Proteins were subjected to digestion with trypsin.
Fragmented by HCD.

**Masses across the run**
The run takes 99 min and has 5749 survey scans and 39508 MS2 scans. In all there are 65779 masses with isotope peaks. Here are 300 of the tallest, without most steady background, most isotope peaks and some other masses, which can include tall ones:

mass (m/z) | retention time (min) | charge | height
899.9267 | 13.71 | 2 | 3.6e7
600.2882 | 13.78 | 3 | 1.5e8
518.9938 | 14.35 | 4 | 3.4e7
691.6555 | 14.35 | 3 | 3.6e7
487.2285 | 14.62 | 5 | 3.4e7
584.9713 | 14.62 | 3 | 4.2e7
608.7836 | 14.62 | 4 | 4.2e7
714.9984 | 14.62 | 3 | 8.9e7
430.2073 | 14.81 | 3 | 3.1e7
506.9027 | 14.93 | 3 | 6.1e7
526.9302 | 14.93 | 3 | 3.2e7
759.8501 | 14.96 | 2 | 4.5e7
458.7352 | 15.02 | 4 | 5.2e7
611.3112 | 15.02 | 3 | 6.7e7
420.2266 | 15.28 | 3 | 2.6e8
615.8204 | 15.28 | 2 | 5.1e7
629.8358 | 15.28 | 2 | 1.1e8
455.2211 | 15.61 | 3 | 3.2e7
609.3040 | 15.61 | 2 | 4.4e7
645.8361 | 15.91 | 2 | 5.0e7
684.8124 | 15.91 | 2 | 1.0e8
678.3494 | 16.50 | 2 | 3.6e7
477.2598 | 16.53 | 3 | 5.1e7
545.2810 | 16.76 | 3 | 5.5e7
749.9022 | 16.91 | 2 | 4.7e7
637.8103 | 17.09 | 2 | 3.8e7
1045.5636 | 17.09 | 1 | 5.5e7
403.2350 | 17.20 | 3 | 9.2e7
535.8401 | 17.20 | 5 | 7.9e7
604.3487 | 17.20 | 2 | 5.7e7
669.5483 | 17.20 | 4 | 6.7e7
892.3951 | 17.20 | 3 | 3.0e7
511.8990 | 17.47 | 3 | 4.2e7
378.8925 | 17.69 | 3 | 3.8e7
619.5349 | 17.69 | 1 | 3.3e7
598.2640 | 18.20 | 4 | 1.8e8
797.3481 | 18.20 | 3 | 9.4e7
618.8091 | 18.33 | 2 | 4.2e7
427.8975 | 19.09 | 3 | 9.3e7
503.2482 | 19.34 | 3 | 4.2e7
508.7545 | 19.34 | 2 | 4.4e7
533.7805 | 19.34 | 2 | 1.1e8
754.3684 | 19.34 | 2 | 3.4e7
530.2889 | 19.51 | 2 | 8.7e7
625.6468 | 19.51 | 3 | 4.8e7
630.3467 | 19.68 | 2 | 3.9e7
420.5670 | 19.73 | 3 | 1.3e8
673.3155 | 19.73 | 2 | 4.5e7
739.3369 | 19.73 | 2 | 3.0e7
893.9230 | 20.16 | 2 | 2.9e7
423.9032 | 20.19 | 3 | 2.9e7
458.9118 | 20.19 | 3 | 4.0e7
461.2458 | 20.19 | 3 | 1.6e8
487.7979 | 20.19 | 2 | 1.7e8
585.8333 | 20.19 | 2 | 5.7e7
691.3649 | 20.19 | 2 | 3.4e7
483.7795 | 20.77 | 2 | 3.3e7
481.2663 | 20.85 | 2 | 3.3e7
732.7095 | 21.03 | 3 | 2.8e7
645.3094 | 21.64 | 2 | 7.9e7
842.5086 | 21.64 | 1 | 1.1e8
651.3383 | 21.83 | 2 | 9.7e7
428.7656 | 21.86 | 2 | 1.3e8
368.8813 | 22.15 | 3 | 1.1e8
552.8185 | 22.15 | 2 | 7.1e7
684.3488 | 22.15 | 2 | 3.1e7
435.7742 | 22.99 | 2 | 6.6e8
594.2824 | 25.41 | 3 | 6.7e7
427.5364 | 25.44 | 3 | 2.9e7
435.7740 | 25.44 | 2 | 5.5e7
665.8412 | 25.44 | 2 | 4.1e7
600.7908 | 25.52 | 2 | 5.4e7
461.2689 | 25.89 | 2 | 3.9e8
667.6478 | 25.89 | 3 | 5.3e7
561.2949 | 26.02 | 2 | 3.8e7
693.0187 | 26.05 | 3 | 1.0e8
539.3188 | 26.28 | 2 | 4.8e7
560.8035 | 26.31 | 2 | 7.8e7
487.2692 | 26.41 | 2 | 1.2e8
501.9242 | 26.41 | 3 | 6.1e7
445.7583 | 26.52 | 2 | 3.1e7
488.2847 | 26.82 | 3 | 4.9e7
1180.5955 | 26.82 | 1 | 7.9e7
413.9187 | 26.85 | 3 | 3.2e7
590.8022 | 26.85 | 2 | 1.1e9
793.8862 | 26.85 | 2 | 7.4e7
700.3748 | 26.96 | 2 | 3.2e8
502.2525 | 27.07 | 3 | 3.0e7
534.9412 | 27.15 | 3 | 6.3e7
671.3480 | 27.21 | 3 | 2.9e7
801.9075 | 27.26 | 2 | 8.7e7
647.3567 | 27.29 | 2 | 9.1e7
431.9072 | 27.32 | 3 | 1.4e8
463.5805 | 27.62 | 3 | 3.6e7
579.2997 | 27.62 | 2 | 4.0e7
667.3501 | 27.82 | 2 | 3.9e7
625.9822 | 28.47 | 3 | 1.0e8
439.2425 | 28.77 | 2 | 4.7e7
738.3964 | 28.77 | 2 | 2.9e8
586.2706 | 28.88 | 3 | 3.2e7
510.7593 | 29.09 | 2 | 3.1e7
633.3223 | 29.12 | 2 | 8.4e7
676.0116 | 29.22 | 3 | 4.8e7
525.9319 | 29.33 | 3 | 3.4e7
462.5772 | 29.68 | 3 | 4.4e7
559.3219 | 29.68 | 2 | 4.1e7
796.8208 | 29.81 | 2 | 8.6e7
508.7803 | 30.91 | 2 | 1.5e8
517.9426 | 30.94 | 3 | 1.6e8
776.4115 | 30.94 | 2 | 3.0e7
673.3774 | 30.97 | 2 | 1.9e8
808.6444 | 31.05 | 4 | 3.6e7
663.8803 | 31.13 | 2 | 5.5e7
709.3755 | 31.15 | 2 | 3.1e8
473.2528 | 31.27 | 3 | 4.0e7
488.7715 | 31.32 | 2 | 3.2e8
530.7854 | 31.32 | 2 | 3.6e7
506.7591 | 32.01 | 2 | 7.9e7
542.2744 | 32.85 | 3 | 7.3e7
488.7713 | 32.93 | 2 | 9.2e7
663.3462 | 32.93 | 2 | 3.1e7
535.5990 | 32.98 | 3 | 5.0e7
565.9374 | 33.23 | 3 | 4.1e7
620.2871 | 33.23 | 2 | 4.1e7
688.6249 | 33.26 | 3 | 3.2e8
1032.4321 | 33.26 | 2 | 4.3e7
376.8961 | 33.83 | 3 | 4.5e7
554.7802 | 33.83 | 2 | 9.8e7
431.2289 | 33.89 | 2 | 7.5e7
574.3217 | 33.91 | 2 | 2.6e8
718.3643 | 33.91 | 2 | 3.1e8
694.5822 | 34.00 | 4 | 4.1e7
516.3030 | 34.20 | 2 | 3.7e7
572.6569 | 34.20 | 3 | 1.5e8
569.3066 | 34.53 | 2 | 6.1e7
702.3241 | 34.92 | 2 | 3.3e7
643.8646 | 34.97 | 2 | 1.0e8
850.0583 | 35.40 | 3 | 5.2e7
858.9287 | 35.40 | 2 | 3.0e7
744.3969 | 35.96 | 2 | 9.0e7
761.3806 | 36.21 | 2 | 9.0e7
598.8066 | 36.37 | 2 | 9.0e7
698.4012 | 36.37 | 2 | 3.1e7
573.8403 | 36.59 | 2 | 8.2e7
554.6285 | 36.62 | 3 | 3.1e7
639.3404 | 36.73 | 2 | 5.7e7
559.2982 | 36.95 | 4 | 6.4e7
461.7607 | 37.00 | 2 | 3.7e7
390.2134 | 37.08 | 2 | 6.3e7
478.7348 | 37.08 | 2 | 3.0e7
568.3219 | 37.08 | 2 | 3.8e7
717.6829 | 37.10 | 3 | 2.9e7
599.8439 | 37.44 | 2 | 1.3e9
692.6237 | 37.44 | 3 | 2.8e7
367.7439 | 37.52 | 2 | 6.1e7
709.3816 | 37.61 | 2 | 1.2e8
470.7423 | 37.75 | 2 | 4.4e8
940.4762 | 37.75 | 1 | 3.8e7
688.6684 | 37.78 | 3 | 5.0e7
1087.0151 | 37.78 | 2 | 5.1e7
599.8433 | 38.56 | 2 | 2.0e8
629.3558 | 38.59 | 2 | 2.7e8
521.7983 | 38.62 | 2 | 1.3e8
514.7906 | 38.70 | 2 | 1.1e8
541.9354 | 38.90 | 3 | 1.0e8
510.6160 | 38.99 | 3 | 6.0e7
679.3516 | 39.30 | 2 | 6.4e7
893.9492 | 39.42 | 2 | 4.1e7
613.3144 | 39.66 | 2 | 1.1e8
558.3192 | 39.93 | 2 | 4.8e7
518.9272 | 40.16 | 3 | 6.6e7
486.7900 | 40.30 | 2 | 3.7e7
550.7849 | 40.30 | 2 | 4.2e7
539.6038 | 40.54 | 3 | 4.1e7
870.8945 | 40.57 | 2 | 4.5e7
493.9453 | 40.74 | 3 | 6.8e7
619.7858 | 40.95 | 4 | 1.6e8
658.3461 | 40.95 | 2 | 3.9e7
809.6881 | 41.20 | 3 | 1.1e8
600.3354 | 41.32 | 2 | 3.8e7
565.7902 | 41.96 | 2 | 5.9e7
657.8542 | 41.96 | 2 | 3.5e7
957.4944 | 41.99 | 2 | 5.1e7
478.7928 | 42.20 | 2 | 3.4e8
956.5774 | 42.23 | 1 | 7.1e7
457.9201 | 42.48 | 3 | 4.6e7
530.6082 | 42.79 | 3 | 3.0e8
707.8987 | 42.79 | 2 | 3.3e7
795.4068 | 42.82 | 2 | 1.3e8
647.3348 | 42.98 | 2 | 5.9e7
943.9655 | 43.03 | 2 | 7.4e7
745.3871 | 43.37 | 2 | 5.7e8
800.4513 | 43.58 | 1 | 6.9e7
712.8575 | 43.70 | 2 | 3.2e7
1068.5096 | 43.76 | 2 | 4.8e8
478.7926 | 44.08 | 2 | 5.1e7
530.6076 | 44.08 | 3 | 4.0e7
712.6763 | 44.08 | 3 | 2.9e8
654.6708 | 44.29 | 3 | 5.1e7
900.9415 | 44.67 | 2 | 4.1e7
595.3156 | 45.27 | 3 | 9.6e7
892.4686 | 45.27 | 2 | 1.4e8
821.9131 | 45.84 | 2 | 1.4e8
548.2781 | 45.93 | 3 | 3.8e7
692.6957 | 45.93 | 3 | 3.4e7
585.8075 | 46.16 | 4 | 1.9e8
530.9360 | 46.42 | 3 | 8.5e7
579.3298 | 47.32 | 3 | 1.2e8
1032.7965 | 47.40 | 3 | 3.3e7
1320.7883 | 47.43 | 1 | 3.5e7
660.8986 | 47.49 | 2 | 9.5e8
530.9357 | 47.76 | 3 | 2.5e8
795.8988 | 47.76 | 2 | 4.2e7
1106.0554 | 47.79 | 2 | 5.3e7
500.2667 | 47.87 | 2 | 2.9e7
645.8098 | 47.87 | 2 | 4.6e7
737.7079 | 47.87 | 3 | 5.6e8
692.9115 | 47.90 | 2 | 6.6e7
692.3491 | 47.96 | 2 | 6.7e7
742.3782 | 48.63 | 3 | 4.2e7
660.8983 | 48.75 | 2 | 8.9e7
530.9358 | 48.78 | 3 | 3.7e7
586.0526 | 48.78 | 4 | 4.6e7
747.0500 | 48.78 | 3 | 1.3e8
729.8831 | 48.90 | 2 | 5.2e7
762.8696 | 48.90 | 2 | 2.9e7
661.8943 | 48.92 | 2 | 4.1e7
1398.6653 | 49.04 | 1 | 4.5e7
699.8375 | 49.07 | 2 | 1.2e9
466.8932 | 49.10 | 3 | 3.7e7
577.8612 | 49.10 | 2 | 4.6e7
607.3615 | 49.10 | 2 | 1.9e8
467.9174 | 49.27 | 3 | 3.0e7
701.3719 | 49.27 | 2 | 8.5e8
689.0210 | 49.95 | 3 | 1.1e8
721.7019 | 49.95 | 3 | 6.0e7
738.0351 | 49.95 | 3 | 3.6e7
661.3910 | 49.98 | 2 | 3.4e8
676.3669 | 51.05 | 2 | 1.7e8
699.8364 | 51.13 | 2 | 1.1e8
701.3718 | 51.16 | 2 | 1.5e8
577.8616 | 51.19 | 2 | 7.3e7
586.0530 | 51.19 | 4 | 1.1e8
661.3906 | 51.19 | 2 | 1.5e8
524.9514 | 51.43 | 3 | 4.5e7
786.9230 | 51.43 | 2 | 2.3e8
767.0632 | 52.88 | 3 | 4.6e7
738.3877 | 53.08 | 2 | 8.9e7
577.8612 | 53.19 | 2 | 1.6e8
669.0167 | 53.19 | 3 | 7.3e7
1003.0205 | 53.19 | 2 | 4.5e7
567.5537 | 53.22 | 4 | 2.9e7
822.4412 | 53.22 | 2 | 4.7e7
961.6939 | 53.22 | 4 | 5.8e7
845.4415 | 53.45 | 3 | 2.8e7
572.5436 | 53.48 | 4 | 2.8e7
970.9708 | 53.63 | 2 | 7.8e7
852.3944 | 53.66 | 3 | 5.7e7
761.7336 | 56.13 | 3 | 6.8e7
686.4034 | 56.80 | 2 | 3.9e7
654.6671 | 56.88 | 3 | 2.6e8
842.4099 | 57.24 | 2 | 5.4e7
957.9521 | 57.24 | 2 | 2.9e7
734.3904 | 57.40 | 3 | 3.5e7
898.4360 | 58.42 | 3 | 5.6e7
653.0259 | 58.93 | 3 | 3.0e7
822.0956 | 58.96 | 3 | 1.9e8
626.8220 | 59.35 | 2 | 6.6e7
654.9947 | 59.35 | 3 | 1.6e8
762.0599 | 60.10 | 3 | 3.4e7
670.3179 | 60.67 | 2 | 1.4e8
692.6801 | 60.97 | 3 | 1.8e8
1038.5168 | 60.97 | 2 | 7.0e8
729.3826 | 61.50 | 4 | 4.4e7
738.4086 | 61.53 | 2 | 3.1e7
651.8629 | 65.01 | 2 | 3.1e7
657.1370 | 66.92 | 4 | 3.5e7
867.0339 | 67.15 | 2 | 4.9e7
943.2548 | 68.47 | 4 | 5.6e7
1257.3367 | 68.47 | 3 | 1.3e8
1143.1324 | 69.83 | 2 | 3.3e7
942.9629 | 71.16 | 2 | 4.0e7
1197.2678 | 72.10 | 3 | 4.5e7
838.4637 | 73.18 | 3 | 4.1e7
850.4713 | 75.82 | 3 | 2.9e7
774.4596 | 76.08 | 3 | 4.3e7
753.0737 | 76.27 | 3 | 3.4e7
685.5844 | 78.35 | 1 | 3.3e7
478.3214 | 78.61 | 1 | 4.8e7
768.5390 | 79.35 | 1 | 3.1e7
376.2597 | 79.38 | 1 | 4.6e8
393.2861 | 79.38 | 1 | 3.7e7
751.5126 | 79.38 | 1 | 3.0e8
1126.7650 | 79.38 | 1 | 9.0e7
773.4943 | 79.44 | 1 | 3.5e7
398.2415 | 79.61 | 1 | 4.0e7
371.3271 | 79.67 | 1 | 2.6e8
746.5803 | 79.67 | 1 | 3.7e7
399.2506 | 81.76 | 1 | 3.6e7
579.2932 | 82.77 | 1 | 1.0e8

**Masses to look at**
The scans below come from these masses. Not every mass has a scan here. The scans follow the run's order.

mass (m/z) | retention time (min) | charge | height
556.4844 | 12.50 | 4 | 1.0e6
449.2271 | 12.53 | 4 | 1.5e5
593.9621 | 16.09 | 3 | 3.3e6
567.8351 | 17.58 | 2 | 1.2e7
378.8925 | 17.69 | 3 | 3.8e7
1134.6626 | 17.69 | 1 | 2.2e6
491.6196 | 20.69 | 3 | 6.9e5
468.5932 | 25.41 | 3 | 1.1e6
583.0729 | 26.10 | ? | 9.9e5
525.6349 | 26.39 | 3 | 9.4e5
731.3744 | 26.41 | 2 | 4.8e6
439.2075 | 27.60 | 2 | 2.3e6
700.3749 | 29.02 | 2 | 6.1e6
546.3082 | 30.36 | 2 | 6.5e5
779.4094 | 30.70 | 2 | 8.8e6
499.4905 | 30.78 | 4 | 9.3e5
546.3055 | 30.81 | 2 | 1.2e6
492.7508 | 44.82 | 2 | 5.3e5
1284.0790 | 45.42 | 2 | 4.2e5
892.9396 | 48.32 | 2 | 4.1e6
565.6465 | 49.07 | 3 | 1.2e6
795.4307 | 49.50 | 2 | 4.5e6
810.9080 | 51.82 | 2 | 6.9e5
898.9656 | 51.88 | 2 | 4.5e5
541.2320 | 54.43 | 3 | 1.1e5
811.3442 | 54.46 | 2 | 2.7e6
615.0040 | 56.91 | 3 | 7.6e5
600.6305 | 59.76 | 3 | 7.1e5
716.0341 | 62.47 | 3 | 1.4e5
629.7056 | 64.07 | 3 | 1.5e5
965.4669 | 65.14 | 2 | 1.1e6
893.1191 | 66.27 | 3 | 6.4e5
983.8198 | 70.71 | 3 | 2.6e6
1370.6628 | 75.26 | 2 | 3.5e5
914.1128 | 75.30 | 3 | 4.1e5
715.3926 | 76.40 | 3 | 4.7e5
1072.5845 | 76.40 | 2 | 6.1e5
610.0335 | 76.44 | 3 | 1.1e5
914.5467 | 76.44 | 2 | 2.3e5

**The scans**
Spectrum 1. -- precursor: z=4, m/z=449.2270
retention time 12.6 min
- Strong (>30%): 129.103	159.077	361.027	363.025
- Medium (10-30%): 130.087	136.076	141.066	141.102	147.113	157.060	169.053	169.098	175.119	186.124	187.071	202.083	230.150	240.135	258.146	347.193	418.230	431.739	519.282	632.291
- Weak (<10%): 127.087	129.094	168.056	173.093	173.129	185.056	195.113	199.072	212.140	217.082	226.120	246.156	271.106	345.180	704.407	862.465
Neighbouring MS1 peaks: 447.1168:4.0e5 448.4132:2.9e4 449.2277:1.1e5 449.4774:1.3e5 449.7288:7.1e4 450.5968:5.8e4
Top hit: DATKDTVSNSAK(cam)TAAEK 0.75; none of these 0.25
Peak labels: {"y1-H2O": 129.103, "y1-NH3": 130.087, "y1": 147.113, "a2": 159.077, "b2": 187.071, "y2-H2O": 258.146, "internal-TKD": 345.180, "y3": 347.193, "y4": 418.230, "y8^2+": 431.739, "y5": 519.282, "b6": 632.291, "y8": 862.465}

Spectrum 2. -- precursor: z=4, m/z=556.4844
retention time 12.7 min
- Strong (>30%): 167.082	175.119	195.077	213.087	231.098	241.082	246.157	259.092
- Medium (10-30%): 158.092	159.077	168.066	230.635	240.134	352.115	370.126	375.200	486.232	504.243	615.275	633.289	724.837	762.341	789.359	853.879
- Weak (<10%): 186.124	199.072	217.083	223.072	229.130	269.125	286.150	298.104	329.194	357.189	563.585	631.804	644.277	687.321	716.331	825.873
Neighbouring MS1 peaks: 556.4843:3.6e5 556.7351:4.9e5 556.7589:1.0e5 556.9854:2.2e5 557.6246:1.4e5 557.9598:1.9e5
Top hit: EEEEEEE(cam)ERKSEEEEAR 0.45; EEEEEEEERK(cam)SEEEEAR 0.20; none of these 0.35
Same sequence; the site is what is uncertain.
Peak labels (first sequence): {"y1-NH3": 158.092, "y1": 175.119, "internal-SE-H2O": 199.072, "internal-SE": 217.083, "y2-NH3": 229.130, "a2": 231.098, "b2-H2O": 241.082, "y2": 246.157, "b2": 259.092, "internal-ER": 286.150, "y3-H2O": 357.189, "b3-H2O": 370.126, "y3": 375.200, "y4-H2O": 486.232, "y4": 504.243, "y5-H2O": 615.275, "y10^2+": 631.804, "y5": 633.289, "y11^2+": 724.837, "y12^2+": 789.359, "y13^2+": 853.879}

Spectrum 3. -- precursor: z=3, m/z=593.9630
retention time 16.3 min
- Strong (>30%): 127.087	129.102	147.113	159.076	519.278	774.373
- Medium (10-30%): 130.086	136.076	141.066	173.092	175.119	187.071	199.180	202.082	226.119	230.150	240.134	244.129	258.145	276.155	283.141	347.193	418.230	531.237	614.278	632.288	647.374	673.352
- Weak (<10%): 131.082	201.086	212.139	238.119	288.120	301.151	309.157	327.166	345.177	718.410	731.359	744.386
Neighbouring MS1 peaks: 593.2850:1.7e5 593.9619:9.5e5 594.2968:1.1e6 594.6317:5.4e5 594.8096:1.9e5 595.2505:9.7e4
Top hit: unknown

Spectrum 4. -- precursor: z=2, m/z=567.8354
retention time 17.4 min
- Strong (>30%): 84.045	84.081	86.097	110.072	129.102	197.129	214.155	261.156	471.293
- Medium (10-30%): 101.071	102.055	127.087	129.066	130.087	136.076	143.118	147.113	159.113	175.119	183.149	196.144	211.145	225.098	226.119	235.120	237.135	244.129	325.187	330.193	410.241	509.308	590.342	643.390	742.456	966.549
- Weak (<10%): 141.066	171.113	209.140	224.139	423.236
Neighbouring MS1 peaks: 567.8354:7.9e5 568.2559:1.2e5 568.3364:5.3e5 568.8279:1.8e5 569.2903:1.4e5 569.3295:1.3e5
Top hit: QLSVVHPINK 0.90
Peak labels: {"Q-NH3 immonium": 84.045, "K-NH3 immonium": 84.081, "L/I immonium": 86.097, "a1": 101.071, "H immonium": 110.072, "y1-H2O": 129.102, "y1-NH3": 130.087, "y1": 147.113, "internal-PI-CO": 183.149, "internal-VH-CO": 209.140, "internal-PI": 211.145, "a2": 214.155, "b2-H2O": 224.139, "internal-HP": 235.120, "internal-VH": 237.135, "y2-NH3": 244.129, "y2": 261.156, "internal-PIN": 325.187, "b4-H2O": 410.241, "internal-SVVH": 423.236, "y4": 471.293, "b5-H2O": 509.308}

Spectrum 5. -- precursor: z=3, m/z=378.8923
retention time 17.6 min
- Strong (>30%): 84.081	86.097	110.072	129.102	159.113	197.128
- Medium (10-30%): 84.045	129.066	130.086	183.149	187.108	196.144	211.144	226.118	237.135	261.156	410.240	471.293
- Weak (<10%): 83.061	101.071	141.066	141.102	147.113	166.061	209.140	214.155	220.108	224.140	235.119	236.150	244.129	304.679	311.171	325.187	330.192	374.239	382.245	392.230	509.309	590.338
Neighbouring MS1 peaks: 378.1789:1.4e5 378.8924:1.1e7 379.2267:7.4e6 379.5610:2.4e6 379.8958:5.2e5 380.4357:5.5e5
Same neutral mass as scan 4, at another charge and at about the same time. The peaks in common include that scan's y1, y2 and y4.
Top hit: QLSVVHPINK 0.99
Peak labels: {"Q-NH3 immonium": 84.045, "K-NH3 immonium": 84.081, "L/I immonium": 86.097, "a1": 101.071, "H immonium": 110.072, "y1-H2O": 129.102, "y1-NH3": 130.086, "y1": 147.113, "internal-SV-CO": 159.113, "internal-PI-CO": 183.149, "internal-SV": 187.108, "internal-VH-CO": 209.140, "internal-PI": 211.144, "a2": 214.155, "b2-H2O": 224.140, "internal-HP": 235.119, "y4^2+": 236.150, "internal-VH": 237.135, "y2-NH3": 244.129, "y2": 261.156, "y5^2+": 304.679, "b3-H2O": 311.171, "internal-PIN": 325.187, "y3": 374.239, "b4-H2O": 410.240, "y4": 471.293, "b5-H2O": 509.309}

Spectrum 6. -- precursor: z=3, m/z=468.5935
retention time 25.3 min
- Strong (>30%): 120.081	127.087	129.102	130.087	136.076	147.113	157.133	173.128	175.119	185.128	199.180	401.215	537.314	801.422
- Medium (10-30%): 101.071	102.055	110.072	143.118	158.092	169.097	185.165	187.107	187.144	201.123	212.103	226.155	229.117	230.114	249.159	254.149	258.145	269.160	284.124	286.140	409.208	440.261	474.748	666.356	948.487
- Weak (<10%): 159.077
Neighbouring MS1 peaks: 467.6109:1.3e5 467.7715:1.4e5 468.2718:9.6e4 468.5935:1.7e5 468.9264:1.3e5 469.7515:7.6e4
Top hit: LAASLFGGSAKPER 0.90
Peak labels: {"E immonium": 102.055, "F immonium": 120.081, "a2": 157.133, "y1-NH3": 158.092, "y1": 175.119, "b2": 185.128, "internal-AAS-H2O": 212.103, "internal-AAS": 230.114, "y3": 401.215, "y9^2+": 474.748, "y8": 801.422, "y9": 948.487}

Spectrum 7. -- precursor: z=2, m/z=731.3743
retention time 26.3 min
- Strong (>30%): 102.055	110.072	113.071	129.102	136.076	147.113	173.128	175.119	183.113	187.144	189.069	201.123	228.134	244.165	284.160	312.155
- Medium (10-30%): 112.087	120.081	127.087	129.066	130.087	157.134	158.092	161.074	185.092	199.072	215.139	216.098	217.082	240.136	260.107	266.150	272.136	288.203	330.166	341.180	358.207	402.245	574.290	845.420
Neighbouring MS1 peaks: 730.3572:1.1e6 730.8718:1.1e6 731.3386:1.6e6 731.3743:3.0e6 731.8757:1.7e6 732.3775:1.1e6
Top hit: VTTLSLTGDSENPK 0.90
Peak labels: {"E immonium": 102.055, "y1-H2O": 129.102, "y1-NH3": 130.087, "y1": 147.113, "a2": 173.128, "b2-H2O": 183.113, "b2": 201.123, "y2": 244.165, "b3-H2O": 284.160, "y3-NH3": 341.180, "y3": 358.207}

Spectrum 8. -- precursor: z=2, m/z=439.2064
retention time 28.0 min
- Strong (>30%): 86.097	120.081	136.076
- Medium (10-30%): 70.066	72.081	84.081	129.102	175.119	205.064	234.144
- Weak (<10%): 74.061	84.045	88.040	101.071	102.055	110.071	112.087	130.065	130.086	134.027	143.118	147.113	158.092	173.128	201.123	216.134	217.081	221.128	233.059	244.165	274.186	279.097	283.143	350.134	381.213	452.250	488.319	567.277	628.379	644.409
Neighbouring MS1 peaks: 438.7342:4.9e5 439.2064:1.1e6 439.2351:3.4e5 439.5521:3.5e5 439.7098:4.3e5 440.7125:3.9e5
Top hit: FYDAFSK 0.90
Peak labels: {"K-NH3 immonium": 84.081, "D immonium": 88.040, "F immonium": 120.081, "y1-H2O": 129.102, "y1-NH3": 130.086, "Y immonium": 136.076, "y1": 147.113, "y2-H2O": 216.134, "y2": 234.144, "internal-YD": 279.097, "a2": 283.143, "internal-YDA": 350.134, "y3": 381.213, "y4": 452.250, "y5": 567.277}

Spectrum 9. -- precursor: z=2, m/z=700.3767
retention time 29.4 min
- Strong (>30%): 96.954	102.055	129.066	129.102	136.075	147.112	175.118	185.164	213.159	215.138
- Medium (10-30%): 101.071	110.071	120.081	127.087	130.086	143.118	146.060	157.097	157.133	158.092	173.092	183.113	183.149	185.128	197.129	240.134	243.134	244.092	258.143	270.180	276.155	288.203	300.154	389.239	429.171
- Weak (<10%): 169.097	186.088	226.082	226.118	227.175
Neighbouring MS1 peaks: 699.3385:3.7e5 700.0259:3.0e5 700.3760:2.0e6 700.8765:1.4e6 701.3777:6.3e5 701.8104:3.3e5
Top hit: unknown

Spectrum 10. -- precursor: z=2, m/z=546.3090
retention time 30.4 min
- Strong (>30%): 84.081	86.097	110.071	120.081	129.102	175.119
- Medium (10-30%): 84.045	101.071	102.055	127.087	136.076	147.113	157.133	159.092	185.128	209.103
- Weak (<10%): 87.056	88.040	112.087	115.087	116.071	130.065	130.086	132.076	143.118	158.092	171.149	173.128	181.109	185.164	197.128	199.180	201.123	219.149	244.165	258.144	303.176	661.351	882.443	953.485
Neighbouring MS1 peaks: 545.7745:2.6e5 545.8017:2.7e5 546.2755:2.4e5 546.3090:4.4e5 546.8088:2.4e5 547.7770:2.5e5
Top hit: LAFVVADTQK 0.90
Peak labels: {"Q-NH3 immonium": 84.045, "K-NH3 immonium": 84.081, "L/I immonium": 86.097, "D immonium": 88.040, "Q immonium": 101.071, "F immonium": 120.081, "y1-H2O": 129.102, "y1-NH3": 130.086, "y1": 147.113, "a2": 157.133, "b2": 185.128, "y2-NH3": 258.144, "y6": 661.351}

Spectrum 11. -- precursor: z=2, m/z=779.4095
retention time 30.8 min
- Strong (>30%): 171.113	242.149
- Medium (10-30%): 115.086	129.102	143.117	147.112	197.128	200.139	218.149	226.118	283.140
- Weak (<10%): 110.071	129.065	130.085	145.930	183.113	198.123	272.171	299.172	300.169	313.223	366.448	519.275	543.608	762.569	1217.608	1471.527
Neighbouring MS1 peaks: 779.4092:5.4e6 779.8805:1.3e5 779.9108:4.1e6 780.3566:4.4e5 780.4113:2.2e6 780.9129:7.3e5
Top hit: IGAVPQGLSTDSDVAK 0.90
Peak labels: {"internal-GA": 129.065, "y1-H2O": 129.102, "y1-NH3": 130.085, "a2": 143.117, "y1": 147.112, "b2": 171.113, "internal-VP": 197.128, "internal-PQ-CO": 198.123, "y2-H2O": 200.139, "y2": 218.149, "internal-PQ": 226.118, "b3": 242.149, "internal-PQG": 283.140, "internal-QGL": 299.172, "y5": 519.275, "y12": 1217.608}

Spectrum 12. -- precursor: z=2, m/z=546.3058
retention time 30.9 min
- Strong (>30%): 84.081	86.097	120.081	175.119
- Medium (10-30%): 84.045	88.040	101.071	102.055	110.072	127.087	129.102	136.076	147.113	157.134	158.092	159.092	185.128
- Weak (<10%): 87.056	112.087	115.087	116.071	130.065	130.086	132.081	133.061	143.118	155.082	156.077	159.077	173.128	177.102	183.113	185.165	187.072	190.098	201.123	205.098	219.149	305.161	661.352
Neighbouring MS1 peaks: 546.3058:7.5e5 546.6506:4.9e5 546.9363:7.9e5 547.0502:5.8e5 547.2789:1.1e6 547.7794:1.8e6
The same precursor as scan 10 and at about the same time. Recurring here: that scan's b2, y1 and y6.
Top hit: LAFVVADTQK 0.90
Peak labels: {"Q-NH3 immonium": 84.045, "K-NH3 immonium": 84.081, "L/I immonium": 86.097, "D immonium": 88.040, "Q immonium": 101.071, "F immonium": 120.081, "y1-H2O": 129.102, "y1-NH3": 130.086, "y1": 147.113, "a2": 157.134, "b2": 185.128, "y6": 661.352}

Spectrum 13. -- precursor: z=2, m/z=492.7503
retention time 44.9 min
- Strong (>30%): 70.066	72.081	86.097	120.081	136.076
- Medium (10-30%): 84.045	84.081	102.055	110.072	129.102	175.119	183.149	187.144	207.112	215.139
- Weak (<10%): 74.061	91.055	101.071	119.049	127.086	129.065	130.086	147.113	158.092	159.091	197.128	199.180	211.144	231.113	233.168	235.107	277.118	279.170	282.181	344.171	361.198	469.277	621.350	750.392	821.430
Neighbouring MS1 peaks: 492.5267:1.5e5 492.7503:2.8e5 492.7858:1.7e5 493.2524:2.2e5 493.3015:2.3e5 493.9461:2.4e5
Top hit: YAEFIWR 0.85; none of these 0.15
Peak labels: {"E-H2O immonium": 84.045, "L/I immonium": 86.097, "E immonium": 102.055, "F immonium": 120.081, "Y immonium": 136.076, "y1-NH3": 158.092, "W immonium": 159.091, "y1": 175.119, "a2": 207.112, "b2": 235.107, "internal-EF": 277.118, "y2-NH3": 344.171, "y2": 361.198, "y4": 621.350, "y5": 750.392, "y6": 821.430}

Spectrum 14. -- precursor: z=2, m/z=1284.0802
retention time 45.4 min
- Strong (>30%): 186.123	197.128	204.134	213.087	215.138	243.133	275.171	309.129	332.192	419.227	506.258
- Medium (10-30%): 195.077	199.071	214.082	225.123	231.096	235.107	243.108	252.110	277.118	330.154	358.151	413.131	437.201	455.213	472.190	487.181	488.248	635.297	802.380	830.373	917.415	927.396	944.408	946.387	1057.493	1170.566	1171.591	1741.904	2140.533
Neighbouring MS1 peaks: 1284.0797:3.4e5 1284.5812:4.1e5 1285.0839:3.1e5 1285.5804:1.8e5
Top hit: EIETYH(cam)NLLEGGQEDFESSGAGK 0.75; none of these 0.25
Peak labels: {"y2-H2O": 186.123, "y2": 204.134, "internal-ET-H2O": 213.087, "a2": 215.138, "b2-H2O": 225.123, "internal-ET": 231.096, "internal-GGQ": 243.108, "b2": 243.133, "y3": 275.171, "internal-FE": 277.118, "internal-H(cam)N": 309.129, "internal-YH(cam)-CO": 330.154, "y4": 332.192, "internal-YH(cam)": 358.151, "y5": 419.227, "b4-H2O": 455.213, "internal-YH(cam)N": 472.190, "y6-H2O": 488.248, "y6": 506.258, "y7": 635.297, "b6": 830.373, "b7": 944.408, "b8": 1057.493, "b9": 1170.566}

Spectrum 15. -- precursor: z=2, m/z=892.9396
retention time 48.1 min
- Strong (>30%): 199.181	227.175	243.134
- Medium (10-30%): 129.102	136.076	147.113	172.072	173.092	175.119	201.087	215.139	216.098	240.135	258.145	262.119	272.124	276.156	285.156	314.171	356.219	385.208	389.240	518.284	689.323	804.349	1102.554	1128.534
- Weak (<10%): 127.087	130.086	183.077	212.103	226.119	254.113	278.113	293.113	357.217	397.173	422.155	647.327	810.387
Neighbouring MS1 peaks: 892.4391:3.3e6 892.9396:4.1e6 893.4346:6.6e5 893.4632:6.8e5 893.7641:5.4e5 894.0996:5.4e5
Top hit: ILEAAFNTDYEEIEK 0.90
Peak labels: {"y1-H2O": 129.102, "y1-NH3": 130.086, "Y immonium": 136.076, "y1": 147.113, "a2": 199.181, "b2": 227.175, "internal-EAA-H2O": 254.113, "y2-H2O": 258.145, "internal-EAA": 272.124, "y2": 276.156, "internal-LEA": 314.171, "b3": 356.219, "internal-LEAA": 385.208, "y3": 389.240, "internal-YEE": 422.155, "y4": 518.284, "y5": 647.327, "y6": 810.387}

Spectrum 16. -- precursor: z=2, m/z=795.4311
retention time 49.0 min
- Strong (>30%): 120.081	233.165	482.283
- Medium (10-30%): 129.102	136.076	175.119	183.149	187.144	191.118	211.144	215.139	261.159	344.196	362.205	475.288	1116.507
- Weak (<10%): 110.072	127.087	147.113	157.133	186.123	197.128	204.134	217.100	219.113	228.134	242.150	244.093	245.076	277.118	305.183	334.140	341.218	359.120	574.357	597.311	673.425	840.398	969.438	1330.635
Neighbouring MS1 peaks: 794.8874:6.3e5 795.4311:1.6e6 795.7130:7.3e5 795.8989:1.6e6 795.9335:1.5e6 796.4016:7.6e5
Top hit: FADENVQIVVLGTGK 0.99
Peak labels: {"F immonium": 120.081, "y1-H2O": 129.102, "y1": 147.113, "y2-H2O": 186.123, "a2": 191.118, "y2": 204.134, "b2": 219.113, "internal-VQ": 228.134, "internal-QI": 242.150, "internal-EN": 244.093, "internal-DE": 245.076, "y3": 305.183, "b3": 334.140, "internal-VQI": 341.218, "y4-H2O": 344.196, "internal-DEN": 359.120, "y4": 362.205, "y5": 475.288, "y6": 574.357, "y7": 673.425}

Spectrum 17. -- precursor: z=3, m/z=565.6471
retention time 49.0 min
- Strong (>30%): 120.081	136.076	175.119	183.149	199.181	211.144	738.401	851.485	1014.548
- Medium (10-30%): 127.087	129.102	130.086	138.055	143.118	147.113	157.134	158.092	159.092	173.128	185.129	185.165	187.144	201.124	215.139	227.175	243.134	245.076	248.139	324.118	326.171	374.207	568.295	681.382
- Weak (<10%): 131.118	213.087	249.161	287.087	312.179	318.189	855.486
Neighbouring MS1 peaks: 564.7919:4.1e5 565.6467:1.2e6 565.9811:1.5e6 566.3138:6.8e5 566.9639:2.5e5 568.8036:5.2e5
Top hit: LLEDPLYLGLQQHR 0.99
Peak labels: {"Y immonium": 136.076, "y1-NH3": 158.092, "y1": 175.119, "a2": 199.181, "b2": 227.175, "y2": 312.179, "internal-DPL": 326.171, "internal-PLY": 374.207, "b5": 568.295, "b6": 681.382, "y6": 738.401, "y7": 851.485, "b9": 1014.548}

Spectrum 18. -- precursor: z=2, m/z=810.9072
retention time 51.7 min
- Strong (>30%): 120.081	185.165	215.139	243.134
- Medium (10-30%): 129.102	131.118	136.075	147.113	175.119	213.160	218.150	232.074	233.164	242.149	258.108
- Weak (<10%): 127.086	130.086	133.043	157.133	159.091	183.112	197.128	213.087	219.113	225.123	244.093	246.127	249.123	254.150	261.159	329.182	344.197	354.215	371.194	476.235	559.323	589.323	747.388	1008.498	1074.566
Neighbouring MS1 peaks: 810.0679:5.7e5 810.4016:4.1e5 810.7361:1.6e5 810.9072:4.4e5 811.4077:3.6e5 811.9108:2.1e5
Top hit: LELQEFNSALEEAK 0.99
Peak labels: {"F immonium": 120.081, "y1-H2O": 129.102, "y1-NH3": 130.086, "y1": 147.113, "a2": 215.139, "y2": 218.150, "b2-H2O": 225.123, "internal-LQ": 242.149, "b2": 243.134, "internal-QE": 258.108, "y3-H2O": 329.182, "internal-ELQ": 371.194, "y4": 476.235, "y5": 589.323, "y7": 747.388, "y9": 1008.498}

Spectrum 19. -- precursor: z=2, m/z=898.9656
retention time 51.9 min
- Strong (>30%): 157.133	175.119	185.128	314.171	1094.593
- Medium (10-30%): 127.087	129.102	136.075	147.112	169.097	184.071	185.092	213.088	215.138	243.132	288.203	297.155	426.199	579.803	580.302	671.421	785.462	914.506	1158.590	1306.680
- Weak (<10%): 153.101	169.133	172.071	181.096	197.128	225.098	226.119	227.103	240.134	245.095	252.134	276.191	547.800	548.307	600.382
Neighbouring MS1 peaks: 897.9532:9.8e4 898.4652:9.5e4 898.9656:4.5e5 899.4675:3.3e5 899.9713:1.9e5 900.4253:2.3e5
Top hit: AIELPDPM(ox)ENAGAALIR 0.99
Peak labels: {"a2": 157.133, "y1": 175.119, "internal-PD-CO": 185.092, "b2": 185.128, "internal-PD": 213.088, "internal-IE-CO": 215.138, "internal-IE": 243.132, "internal-PM(ox)": 245.095, "y2": 288.203, "b3": 314.171, "y11-CH4SO^2+": 547.800, "y11-CH4SO^2+ isotope": 548.307, "y11^2+": 579.803, "y11^2+ isotope": 580.302, "y6": 600.382, "y7": 671.421, "y8": 785.462, "y9": 914.506, "y11-CH4SO": 1094.593, "y11": 1158.590, "y13-CH4SO": 1306.680}

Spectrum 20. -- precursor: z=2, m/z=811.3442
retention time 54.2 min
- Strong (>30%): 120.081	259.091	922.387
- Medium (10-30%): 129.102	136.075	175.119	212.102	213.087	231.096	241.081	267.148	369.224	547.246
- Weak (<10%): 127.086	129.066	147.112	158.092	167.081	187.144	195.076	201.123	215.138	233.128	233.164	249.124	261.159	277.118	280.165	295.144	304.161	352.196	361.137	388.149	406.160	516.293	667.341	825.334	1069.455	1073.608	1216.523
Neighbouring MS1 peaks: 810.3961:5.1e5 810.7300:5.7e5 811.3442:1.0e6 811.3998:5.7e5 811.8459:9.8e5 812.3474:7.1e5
Top hit: EEFFFPYDNEER 0.99
Peak labels: {"F immonium": 120.081, "Y immonium": 136.075, "y1-NH3": 158.092, "y1": 175.119, "a2": 231.096, "b2-H2O": 241.081, "internal-EF-CO": 249.124, "b2": 259.091, "internal-FF-CO": 267.148, "internal-EF": 277.118, "internal-FF": 295.144, "y2": 304.161, "b3-H2O": 388.149, "b3": 406.160, "y4": 547.246, "y6": 825.334, "y7": 922.387, "y8": 1069.455, "y9": 1216.523}

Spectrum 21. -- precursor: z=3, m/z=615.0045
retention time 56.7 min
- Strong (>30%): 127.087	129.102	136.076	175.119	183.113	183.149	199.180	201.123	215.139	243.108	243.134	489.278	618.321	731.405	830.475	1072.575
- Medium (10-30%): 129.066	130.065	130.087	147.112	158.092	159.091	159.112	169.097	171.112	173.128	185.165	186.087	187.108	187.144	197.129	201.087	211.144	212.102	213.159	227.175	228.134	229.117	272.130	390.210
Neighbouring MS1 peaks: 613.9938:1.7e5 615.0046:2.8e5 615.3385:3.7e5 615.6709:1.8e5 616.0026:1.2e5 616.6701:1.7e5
Top hit: VSSAAEIIGGQVLEVTNR 0.90
Peak labels: {"y1-NH3": 158.092, "a2": 159.112, "b2-H2O": 169.097, "y1": 175.119, "b2": 187.108, "internal-IGG": 228.134, "internal-GGQ": 243.108, "y3": 390.210, "y4": 489.278, "y5": 618.321, "y6": 731.405, "y7": 830.475, "y10": 1072.575}

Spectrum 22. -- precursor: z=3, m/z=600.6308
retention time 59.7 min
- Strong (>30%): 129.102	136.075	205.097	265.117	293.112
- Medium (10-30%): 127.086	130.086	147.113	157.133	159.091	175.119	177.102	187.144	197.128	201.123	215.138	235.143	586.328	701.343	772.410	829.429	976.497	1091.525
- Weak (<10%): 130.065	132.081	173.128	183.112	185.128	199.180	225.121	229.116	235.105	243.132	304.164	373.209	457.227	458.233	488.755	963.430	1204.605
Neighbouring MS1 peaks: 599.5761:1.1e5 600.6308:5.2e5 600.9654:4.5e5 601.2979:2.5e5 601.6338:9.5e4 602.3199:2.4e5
Top hit: FGVYEIDFGWGRPEK 0.99
Peak labels: {"y1-H2O": 129.102, "y1-NH3": 130.086, "Y immonium": 136.075, "y1": 147.113, "W immonium": 159.091, "a2": 177.102, "internal-ID-CO": 201.123, "b2": 205.097, "internal-EI-CO": 215.138, "internal-EI-H2O": 225.121, "internal-ID": 229.116, "internal-EI": 243.132, "internal-YE-CO": 265.117, "internal-YE": 293.112, "b3": 304.164, "y3": 373.209, "internal-GWGR": 457.227, "y8^2+": 488.755, "y5": 586.328, "y6": 772.410, "y7": 829.429, "y8": 976.497, "y9": 1091.525, "y10": 1204.605}

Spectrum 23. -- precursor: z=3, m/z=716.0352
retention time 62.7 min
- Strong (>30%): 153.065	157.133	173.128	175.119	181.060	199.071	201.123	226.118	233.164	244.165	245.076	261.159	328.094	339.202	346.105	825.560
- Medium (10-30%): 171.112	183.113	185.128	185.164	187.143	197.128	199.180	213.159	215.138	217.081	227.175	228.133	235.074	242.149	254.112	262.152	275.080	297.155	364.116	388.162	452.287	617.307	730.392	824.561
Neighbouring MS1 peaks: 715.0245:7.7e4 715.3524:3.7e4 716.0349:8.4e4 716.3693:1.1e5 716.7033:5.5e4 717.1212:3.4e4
Top hit: IFVDELGAQENSLINC(cam)VPK 0.60; none of these 0.40
Peak labels: {"a2": 233.164, "internal-LGA": 242.149, "y2": 244.165, "b2": 261.159, "internal-INC(cam)": 388.162, "y5": 617.307, "y6": 730.392}

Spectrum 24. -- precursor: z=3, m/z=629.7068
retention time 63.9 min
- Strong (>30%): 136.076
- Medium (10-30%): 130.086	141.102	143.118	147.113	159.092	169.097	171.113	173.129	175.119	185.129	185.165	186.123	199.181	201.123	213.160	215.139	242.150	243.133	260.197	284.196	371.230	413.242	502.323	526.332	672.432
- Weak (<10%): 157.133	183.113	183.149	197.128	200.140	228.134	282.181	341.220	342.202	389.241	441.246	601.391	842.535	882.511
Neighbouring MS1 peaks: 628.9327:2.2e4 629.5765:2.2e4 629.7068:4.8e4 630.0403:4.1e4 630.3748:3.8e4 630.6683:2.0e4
Top hit: (cam)-LLKNIENYGLAVLEIK 0.85; none of these 0.15
Peak labels: {"y1-NH3": 130.086, "Y immonium": 136.076, "a1": 143.118, "y1": 147.113, "internal-LA-CO": 157.133, "b1": 171.113, "internal-LA": 185.129, "internal-VL-CO": 185.165, "internal-NI-CO": 200.140, "internal-VL": 213.160, "internal-IE-CO": 215.139, "internal-NI": 228.134, "internal-GLA": 242.150, "internal-IE": 243.133, "y2": 260.197, "b2": 284.196, "internal-GLAV": 341.220, "internal-VLE": 342.202, "y3-H2O": 371.230, "y3": 389.241, "internal-AVLE": 413.242, "y4": 502.323, "b4": 526.332, "y5": 601.391, "y6": 672.432, "y8": 842.535, "b7": 882.511}

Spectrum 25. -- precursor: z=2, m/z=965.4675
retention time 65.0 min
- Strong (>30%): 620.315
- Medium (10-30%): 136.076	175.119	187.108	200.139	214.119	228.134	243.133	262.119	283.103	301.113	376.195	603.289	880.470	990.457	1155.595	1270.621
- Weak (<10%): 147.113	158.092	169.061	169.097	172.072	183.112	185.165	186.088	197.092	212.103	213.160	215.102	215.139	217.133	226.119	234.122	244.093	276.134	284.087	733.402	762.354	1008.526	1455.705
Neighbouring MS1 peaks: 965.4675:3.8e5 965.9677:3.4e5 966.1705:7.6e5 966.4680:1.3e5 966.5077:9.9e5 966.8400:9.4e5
Top hit: VNFNGQDFQFIPFGSGR 0.99
Peak labels: {"y1-NH3": 158.092, "internal-NG": 172.072, "y1": 175.119, "internal-GQ": 186.088, "b2-NH3": 197.092, "b2": 214.119, "internal-NF-CO": 234.122, "internal-QD": 244.093, "internal-NF": 262.119, "internal-FQ": 276.134, "internal-GQD": 301.113, "y4": 376.195, "y6-NH3": 603.289, "y6": 620.315, "y7": 733.402, "y8": 880.470, "y9": 1008.526, "y10": 1155.595, "y11": 1270.621, "y13": 1455.705}

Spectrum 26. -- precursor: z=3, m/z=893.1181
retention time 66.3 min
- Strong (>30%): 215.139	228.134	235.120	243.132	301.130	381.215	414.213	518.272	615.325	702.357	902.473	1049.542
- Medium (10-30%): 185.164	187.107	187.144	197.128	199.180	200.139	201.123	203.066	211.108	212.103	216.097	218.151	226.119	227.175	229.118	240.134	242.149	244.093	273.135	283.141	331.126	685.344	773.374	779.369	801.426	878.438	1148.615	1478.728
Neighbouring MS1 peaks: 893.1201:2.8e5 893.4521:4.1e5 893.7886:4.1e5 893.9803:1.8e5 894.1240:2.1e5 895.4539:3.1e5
Top hit: INWMK(carb)AGILESDQVFTVSPHYAK 0.85; none of these 0.15
Peak labels: {"internal-VS": 187.107, "internal-IL-CO": 199.180, "a2": 200.139, "y2-NH3": 201.123, "internal-SD": 203.066, "b2-NH3": 211.108, "internal-LE-CO": 215.139, "internal-DQ-CO": 216.097, "y2": 218.151, "internal-IL": 227.175, "b2": 228.134, "internal-PH": 235.120, "internal-AGI": 242.149, "internal-LE": 243.132, "internal-DQ": 244.093, "internal-NW-CO": 273.135, "internal-NW": 301.130, "internal-SDQ": 331.126, "y3": 381.215, "b3": 414.213, "y4": 518.272, "y5": 615.325, "y6": 702.357, "y7": 801.426, "y8": 902.473, "y9": 1049.542, "y10": 1148.615, "y13": 1478.728}

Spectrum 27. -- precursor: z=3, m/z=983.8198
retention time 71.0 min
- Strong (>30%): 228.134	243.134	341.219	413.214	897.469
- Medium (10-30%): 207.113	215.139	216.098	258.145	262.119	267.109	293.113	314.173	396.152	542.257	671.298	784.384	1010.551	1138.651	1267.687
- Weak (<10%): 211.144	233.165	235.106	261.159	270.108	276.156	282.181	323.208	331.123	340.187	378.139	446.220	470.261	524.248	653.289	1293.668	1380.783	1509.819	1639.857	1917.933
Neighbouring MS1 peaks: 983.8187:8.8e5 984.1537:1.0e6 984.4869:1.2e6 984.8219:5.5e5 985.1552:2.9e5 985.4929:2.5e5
Top hit: no reliable match

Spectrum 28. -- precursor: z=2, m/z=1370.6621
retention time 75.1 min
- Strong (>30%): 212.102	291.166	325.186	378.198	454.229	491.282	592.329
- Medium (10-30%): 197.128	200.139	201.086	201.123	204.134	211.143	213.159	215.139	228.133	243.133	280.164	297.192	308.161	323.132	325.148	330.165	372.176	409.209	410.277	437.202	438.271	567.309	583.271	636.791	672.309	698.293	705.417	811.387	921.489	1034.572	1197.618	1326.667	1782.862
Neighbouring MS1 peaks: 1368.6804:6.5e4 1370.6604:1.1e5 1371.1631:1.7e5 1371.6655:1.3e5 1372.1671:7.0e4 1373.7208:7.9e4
Top hit: IPNLEEDFGQEAAEYLSELTLSSGK 0.99
Peak labels: {"internal-LT-H2O": 197.128, "internal-NL-CO": 200.139, "internal-EA": 201.086, "internal-LS": 201.123, "y2": 204.134, "b2": 211.143, "internal-PN": 212.102, "internal-LT": 215.139, "internal-NL": 228.133, "internal-LE": 243.133, "y3": 291.166, "a3": 297.192, "b3-NH3": 308.161, "b3": 325.186, "internal-LSE": 330.165, "internal-LEE": 372.176, "y4": 378.198, "a4": 410.277, "b4": 438.271, "internal-PNLE": 454.229, "y5": 491.282, "b5": 567.309, "internal-PNLEE": 583.271, "y6": 592.329, "internal-PNLEED": 698.293, "y7": 705.417, "b7": 811.387, "y9": 921.489, "y10": 1034.572, "y11": 1197.618, "y12": 1326.667, "y17": 1782.862}

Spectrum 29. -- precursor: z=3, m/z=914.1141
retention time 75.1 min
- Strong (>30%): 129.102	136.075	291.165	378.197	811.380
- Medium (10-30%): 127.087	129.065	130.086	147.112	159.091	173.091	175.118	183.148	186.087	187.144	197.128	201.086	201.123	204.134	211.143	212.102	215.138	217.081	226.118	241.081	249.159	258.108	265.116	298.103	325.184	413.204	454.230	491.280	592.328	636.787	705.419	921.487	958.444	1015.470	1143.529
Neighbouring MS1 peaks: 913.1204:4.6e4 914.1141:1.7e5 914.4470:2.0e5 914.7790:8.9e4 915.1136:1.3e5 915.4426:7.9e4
The same neutral mass as scan 28, at another charge and at about the same time. Shared peaks include that scan's b3, b7, y2, y3, y4, y5, y6 and y9.
Top hit: IPNLEEDFGQEAAEYLSELTLSSGK 0.98
Peak labels: {"y1-H2O": 129.102, "y1-NH3": 130.086, "Y immonium": 136.075, "y1": 147.112, "internal-EA-CO": 173.091, "a2": 183.148, "internal-GQ": 186.087, "internal-LT-CO": 187.144, "internal-LT-H2O": 197.128, "internal-EA": 201.086, "internal-LS": 201.123, "y2": 204.134, "b2": 211.143, "internal-PN": 212.102, "internal-LT": 215.138, "internal-SE": 217.081, "internal-QE": 258.108, "y3": 291.165, "b3": 325.184, "y4": 378.197, "internal-PNLE": 454.230, "y5": 491.280, "y6": 592.328, "b7": 811.380, "y9": 921.487, "b8": 958.444, "b9": 1015.470, "b10": 1143.529}

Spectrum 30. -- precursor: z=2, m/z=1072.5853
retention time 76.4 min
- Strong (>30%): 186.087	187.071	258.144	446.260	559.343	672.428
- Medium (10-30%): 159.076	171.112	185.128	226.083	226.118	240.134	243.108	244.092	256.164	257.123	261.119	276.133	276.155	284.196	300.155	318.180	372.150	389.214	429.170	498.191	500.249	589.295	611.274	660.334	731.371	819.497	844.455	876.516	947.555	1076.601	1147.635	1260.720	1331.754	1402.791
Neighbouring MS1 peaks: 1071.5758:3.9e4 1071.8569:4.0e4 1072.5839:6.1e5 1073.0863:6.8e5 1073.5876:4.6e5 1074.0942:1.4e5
Top hit: DAGQGSLLAALAEAGFLIGLEK 0.99
Peak labels: {"a2": 159.076, "internal-IG": 171.112, "internal-LA": 185.128, "internal-GQ": 186.087, "b2": 187.071, "b3-H2O": 226.083, "internal-GQG": 243.108, "b3": 244.092, "internal-LAA": 256.164, "internal-AGQ": 257.123, "y2-H2O": 258.144, "internal-AGF": 276.133, "y2": 276.155, "internal-LIG": 284.196, "internal-GLE": 300.155, "internal-GFL": 318.180, "b4": 372.150, "internal-AGFL": 389.214, "b5": 429.170, "y4": 446.260, "b6-H2O": 498.191, "y5": 559.343, "b7-H2O": 611.274, "y6": 672.428, "y7": 819.497, "y8": 876.516, "y9": 947.555, "y10": 1076.601, "y11": 1147.635, "y12": 1260.720, "y13": 1331.754, "y14": 1402.791}

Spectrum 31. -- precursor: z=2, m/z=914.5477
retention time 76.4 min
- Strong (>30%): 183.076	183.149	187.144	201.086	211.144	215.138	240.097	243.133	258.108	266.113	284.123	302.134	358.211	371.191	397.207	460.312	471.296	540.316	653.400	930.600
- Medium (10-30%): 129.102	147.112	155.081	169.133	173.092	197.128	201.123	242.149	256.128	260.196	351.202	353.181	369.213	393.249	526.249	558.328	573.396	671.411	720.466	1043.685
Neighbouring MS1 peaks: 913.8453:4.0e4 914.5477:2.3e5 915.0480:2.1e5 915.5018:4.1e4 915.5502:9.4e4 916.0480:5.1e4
Top hit: EATIEQLLPIFLSLLK 0.99
Peak labels: {"y1-H2O": 129.102, "y1": 147.112, "a2": 173.092, "b2-H2O": 183.076, "b2": 201.086, "y2": 260.196, "b3-H2O": 284.123, "b3": 302.134, "internal-IEQ-H2O": 353.181, "internal-PIF": 358.211, "internal-IEQ": 371.191, "b4-H2O": 397.207, "y4": 460.312, "internal-LPIF": 471.296, "b5-H2O": 526.249, "internal-PIFLS": 558.328, "y5": 573.396, "internal-PIFLSL": 671.411, "y6": 720.466, "y8": 930.600, "y9": 1043.685}

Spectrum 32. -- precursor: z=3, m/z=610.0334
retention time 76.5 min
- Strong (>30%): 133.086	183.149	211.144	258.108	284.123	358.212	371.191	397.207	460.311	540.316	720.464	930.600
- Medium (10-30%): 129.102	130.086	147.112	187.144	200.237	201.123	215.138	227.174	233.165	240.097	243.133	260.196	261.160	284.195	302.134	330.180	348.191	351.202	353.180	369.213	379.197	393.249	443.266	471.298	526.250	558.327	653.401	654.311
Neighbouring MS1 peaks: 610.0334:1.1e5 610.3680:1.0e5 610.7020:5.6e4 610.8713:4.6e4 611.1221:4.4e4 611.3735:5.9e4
Same neutral mass as scan 31, in a different charge state and at about the same time. The peaks in common include scan 31's b3, y1, y2, y4, y6 and y8.
Top hit: EATIEQLLPIFLSLLK 0.90
Peak labels: {"y1-H2O": 129.102, "y1-NH3": 130.086, "y1": 147.112, "y3^2+": 187.144, "y2": 260.196, "b3-H2O": 284.123, "b3": 302.134, "internal-FLS-H2O": 330.180, "internal-FLS": 348.191, "internal-IEQ-H2O": 353.180, "internal-PIF": 358.212, "internal-IEQ": 371.191, "b4-H2O": 397.207, "y4": 460.311, "internal-LPIF": 471.298, "b5-H2O": 526.250, "internal-PIFLS": 558.327, "b6-H2O": 654.311, "y6": 720.464, "y8": 930.600}

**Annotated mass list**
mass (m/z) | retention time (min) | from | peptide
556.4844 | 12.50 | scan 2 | EEEEEEE(cam)ERKSEEEEAR (only a guess)
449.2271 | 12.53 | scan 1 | DATKDTVSNSAK(cam)TAAEK (uncertain)
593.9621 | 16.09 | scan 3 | not assigned
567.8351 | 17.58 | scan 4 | QLSVVHPINK
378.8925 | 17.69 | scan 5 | QLSVVHPINK
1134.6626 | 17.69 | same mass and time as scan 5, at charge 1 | QLSVVHPINK
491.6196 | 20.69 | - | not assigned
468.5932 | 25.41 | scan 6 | LAASLFGGSAKPER
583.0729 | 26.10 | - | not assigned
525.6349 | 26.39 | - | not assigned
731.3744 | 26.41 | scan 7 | VTTLSLTGDSENPK
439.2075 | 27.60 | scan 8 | FYDAFSK
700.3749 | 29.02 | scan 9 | not assigned
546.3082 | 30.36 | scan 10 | LAFVVADTQK
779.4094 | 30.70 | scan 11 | IGAVPQGLSTDSDVAK
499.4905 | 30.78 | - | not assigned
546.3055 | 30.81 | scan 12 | LAFVVADTQK
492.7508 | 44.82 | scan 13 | YAEFIWR
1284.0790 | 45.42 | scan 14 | EIETYH(cam)NLLEGGQEDFESSGAGK (uncertain)
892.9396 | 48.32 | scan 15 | ILEAAFNTDYEEIEK
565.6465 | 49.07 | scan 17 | LLEDPLYLGLQQHR
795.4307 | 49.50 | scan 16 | FADENVQIVVLGTGK
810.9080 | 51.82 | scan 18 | LELQEFNSALEEAK
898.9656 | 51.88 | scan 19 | AIELPDPM(ox)ENAGAALIR
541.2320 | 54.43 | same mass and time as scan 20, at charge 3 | EEFFFPYDNEER
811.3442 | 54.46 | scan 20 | EEFFFPYDNEER
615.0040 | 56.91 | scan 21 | VSSAAEIIGGQVLEVTNR
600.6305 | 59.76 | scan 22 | FGVYEIDFGWGRPEK
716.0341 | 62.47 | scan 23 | IFVDELGAQENSLINC(cam)VPK (uncertain)
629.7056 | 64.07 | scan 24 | (cam)-LLKNIENYGLAVLEIK
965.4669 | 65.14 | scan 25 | VNFNGQDFQFIPFGSGR
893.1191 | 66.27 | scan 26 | INWMK(carb)AGILESDQVFTVSPHYAK
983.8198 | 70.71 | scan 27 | not assigned
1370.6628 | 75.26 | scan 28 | IPNLEEDFGQEAAEYLSELTLSSGK
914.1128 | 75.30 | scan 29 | IPNLEEDFGQEAAEYLSELTLSSGK
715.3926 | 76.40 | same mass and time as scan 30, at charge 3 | DAGQGSLLAALAEAGFLIGLEK
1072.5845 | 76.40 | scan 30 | DAGQGSLLAALAEAGFLIGLEK
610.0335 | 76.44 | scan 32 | EATIEQLLPIFLSLLK
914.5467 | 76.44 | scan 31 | EATIEQLLPIFLSLLK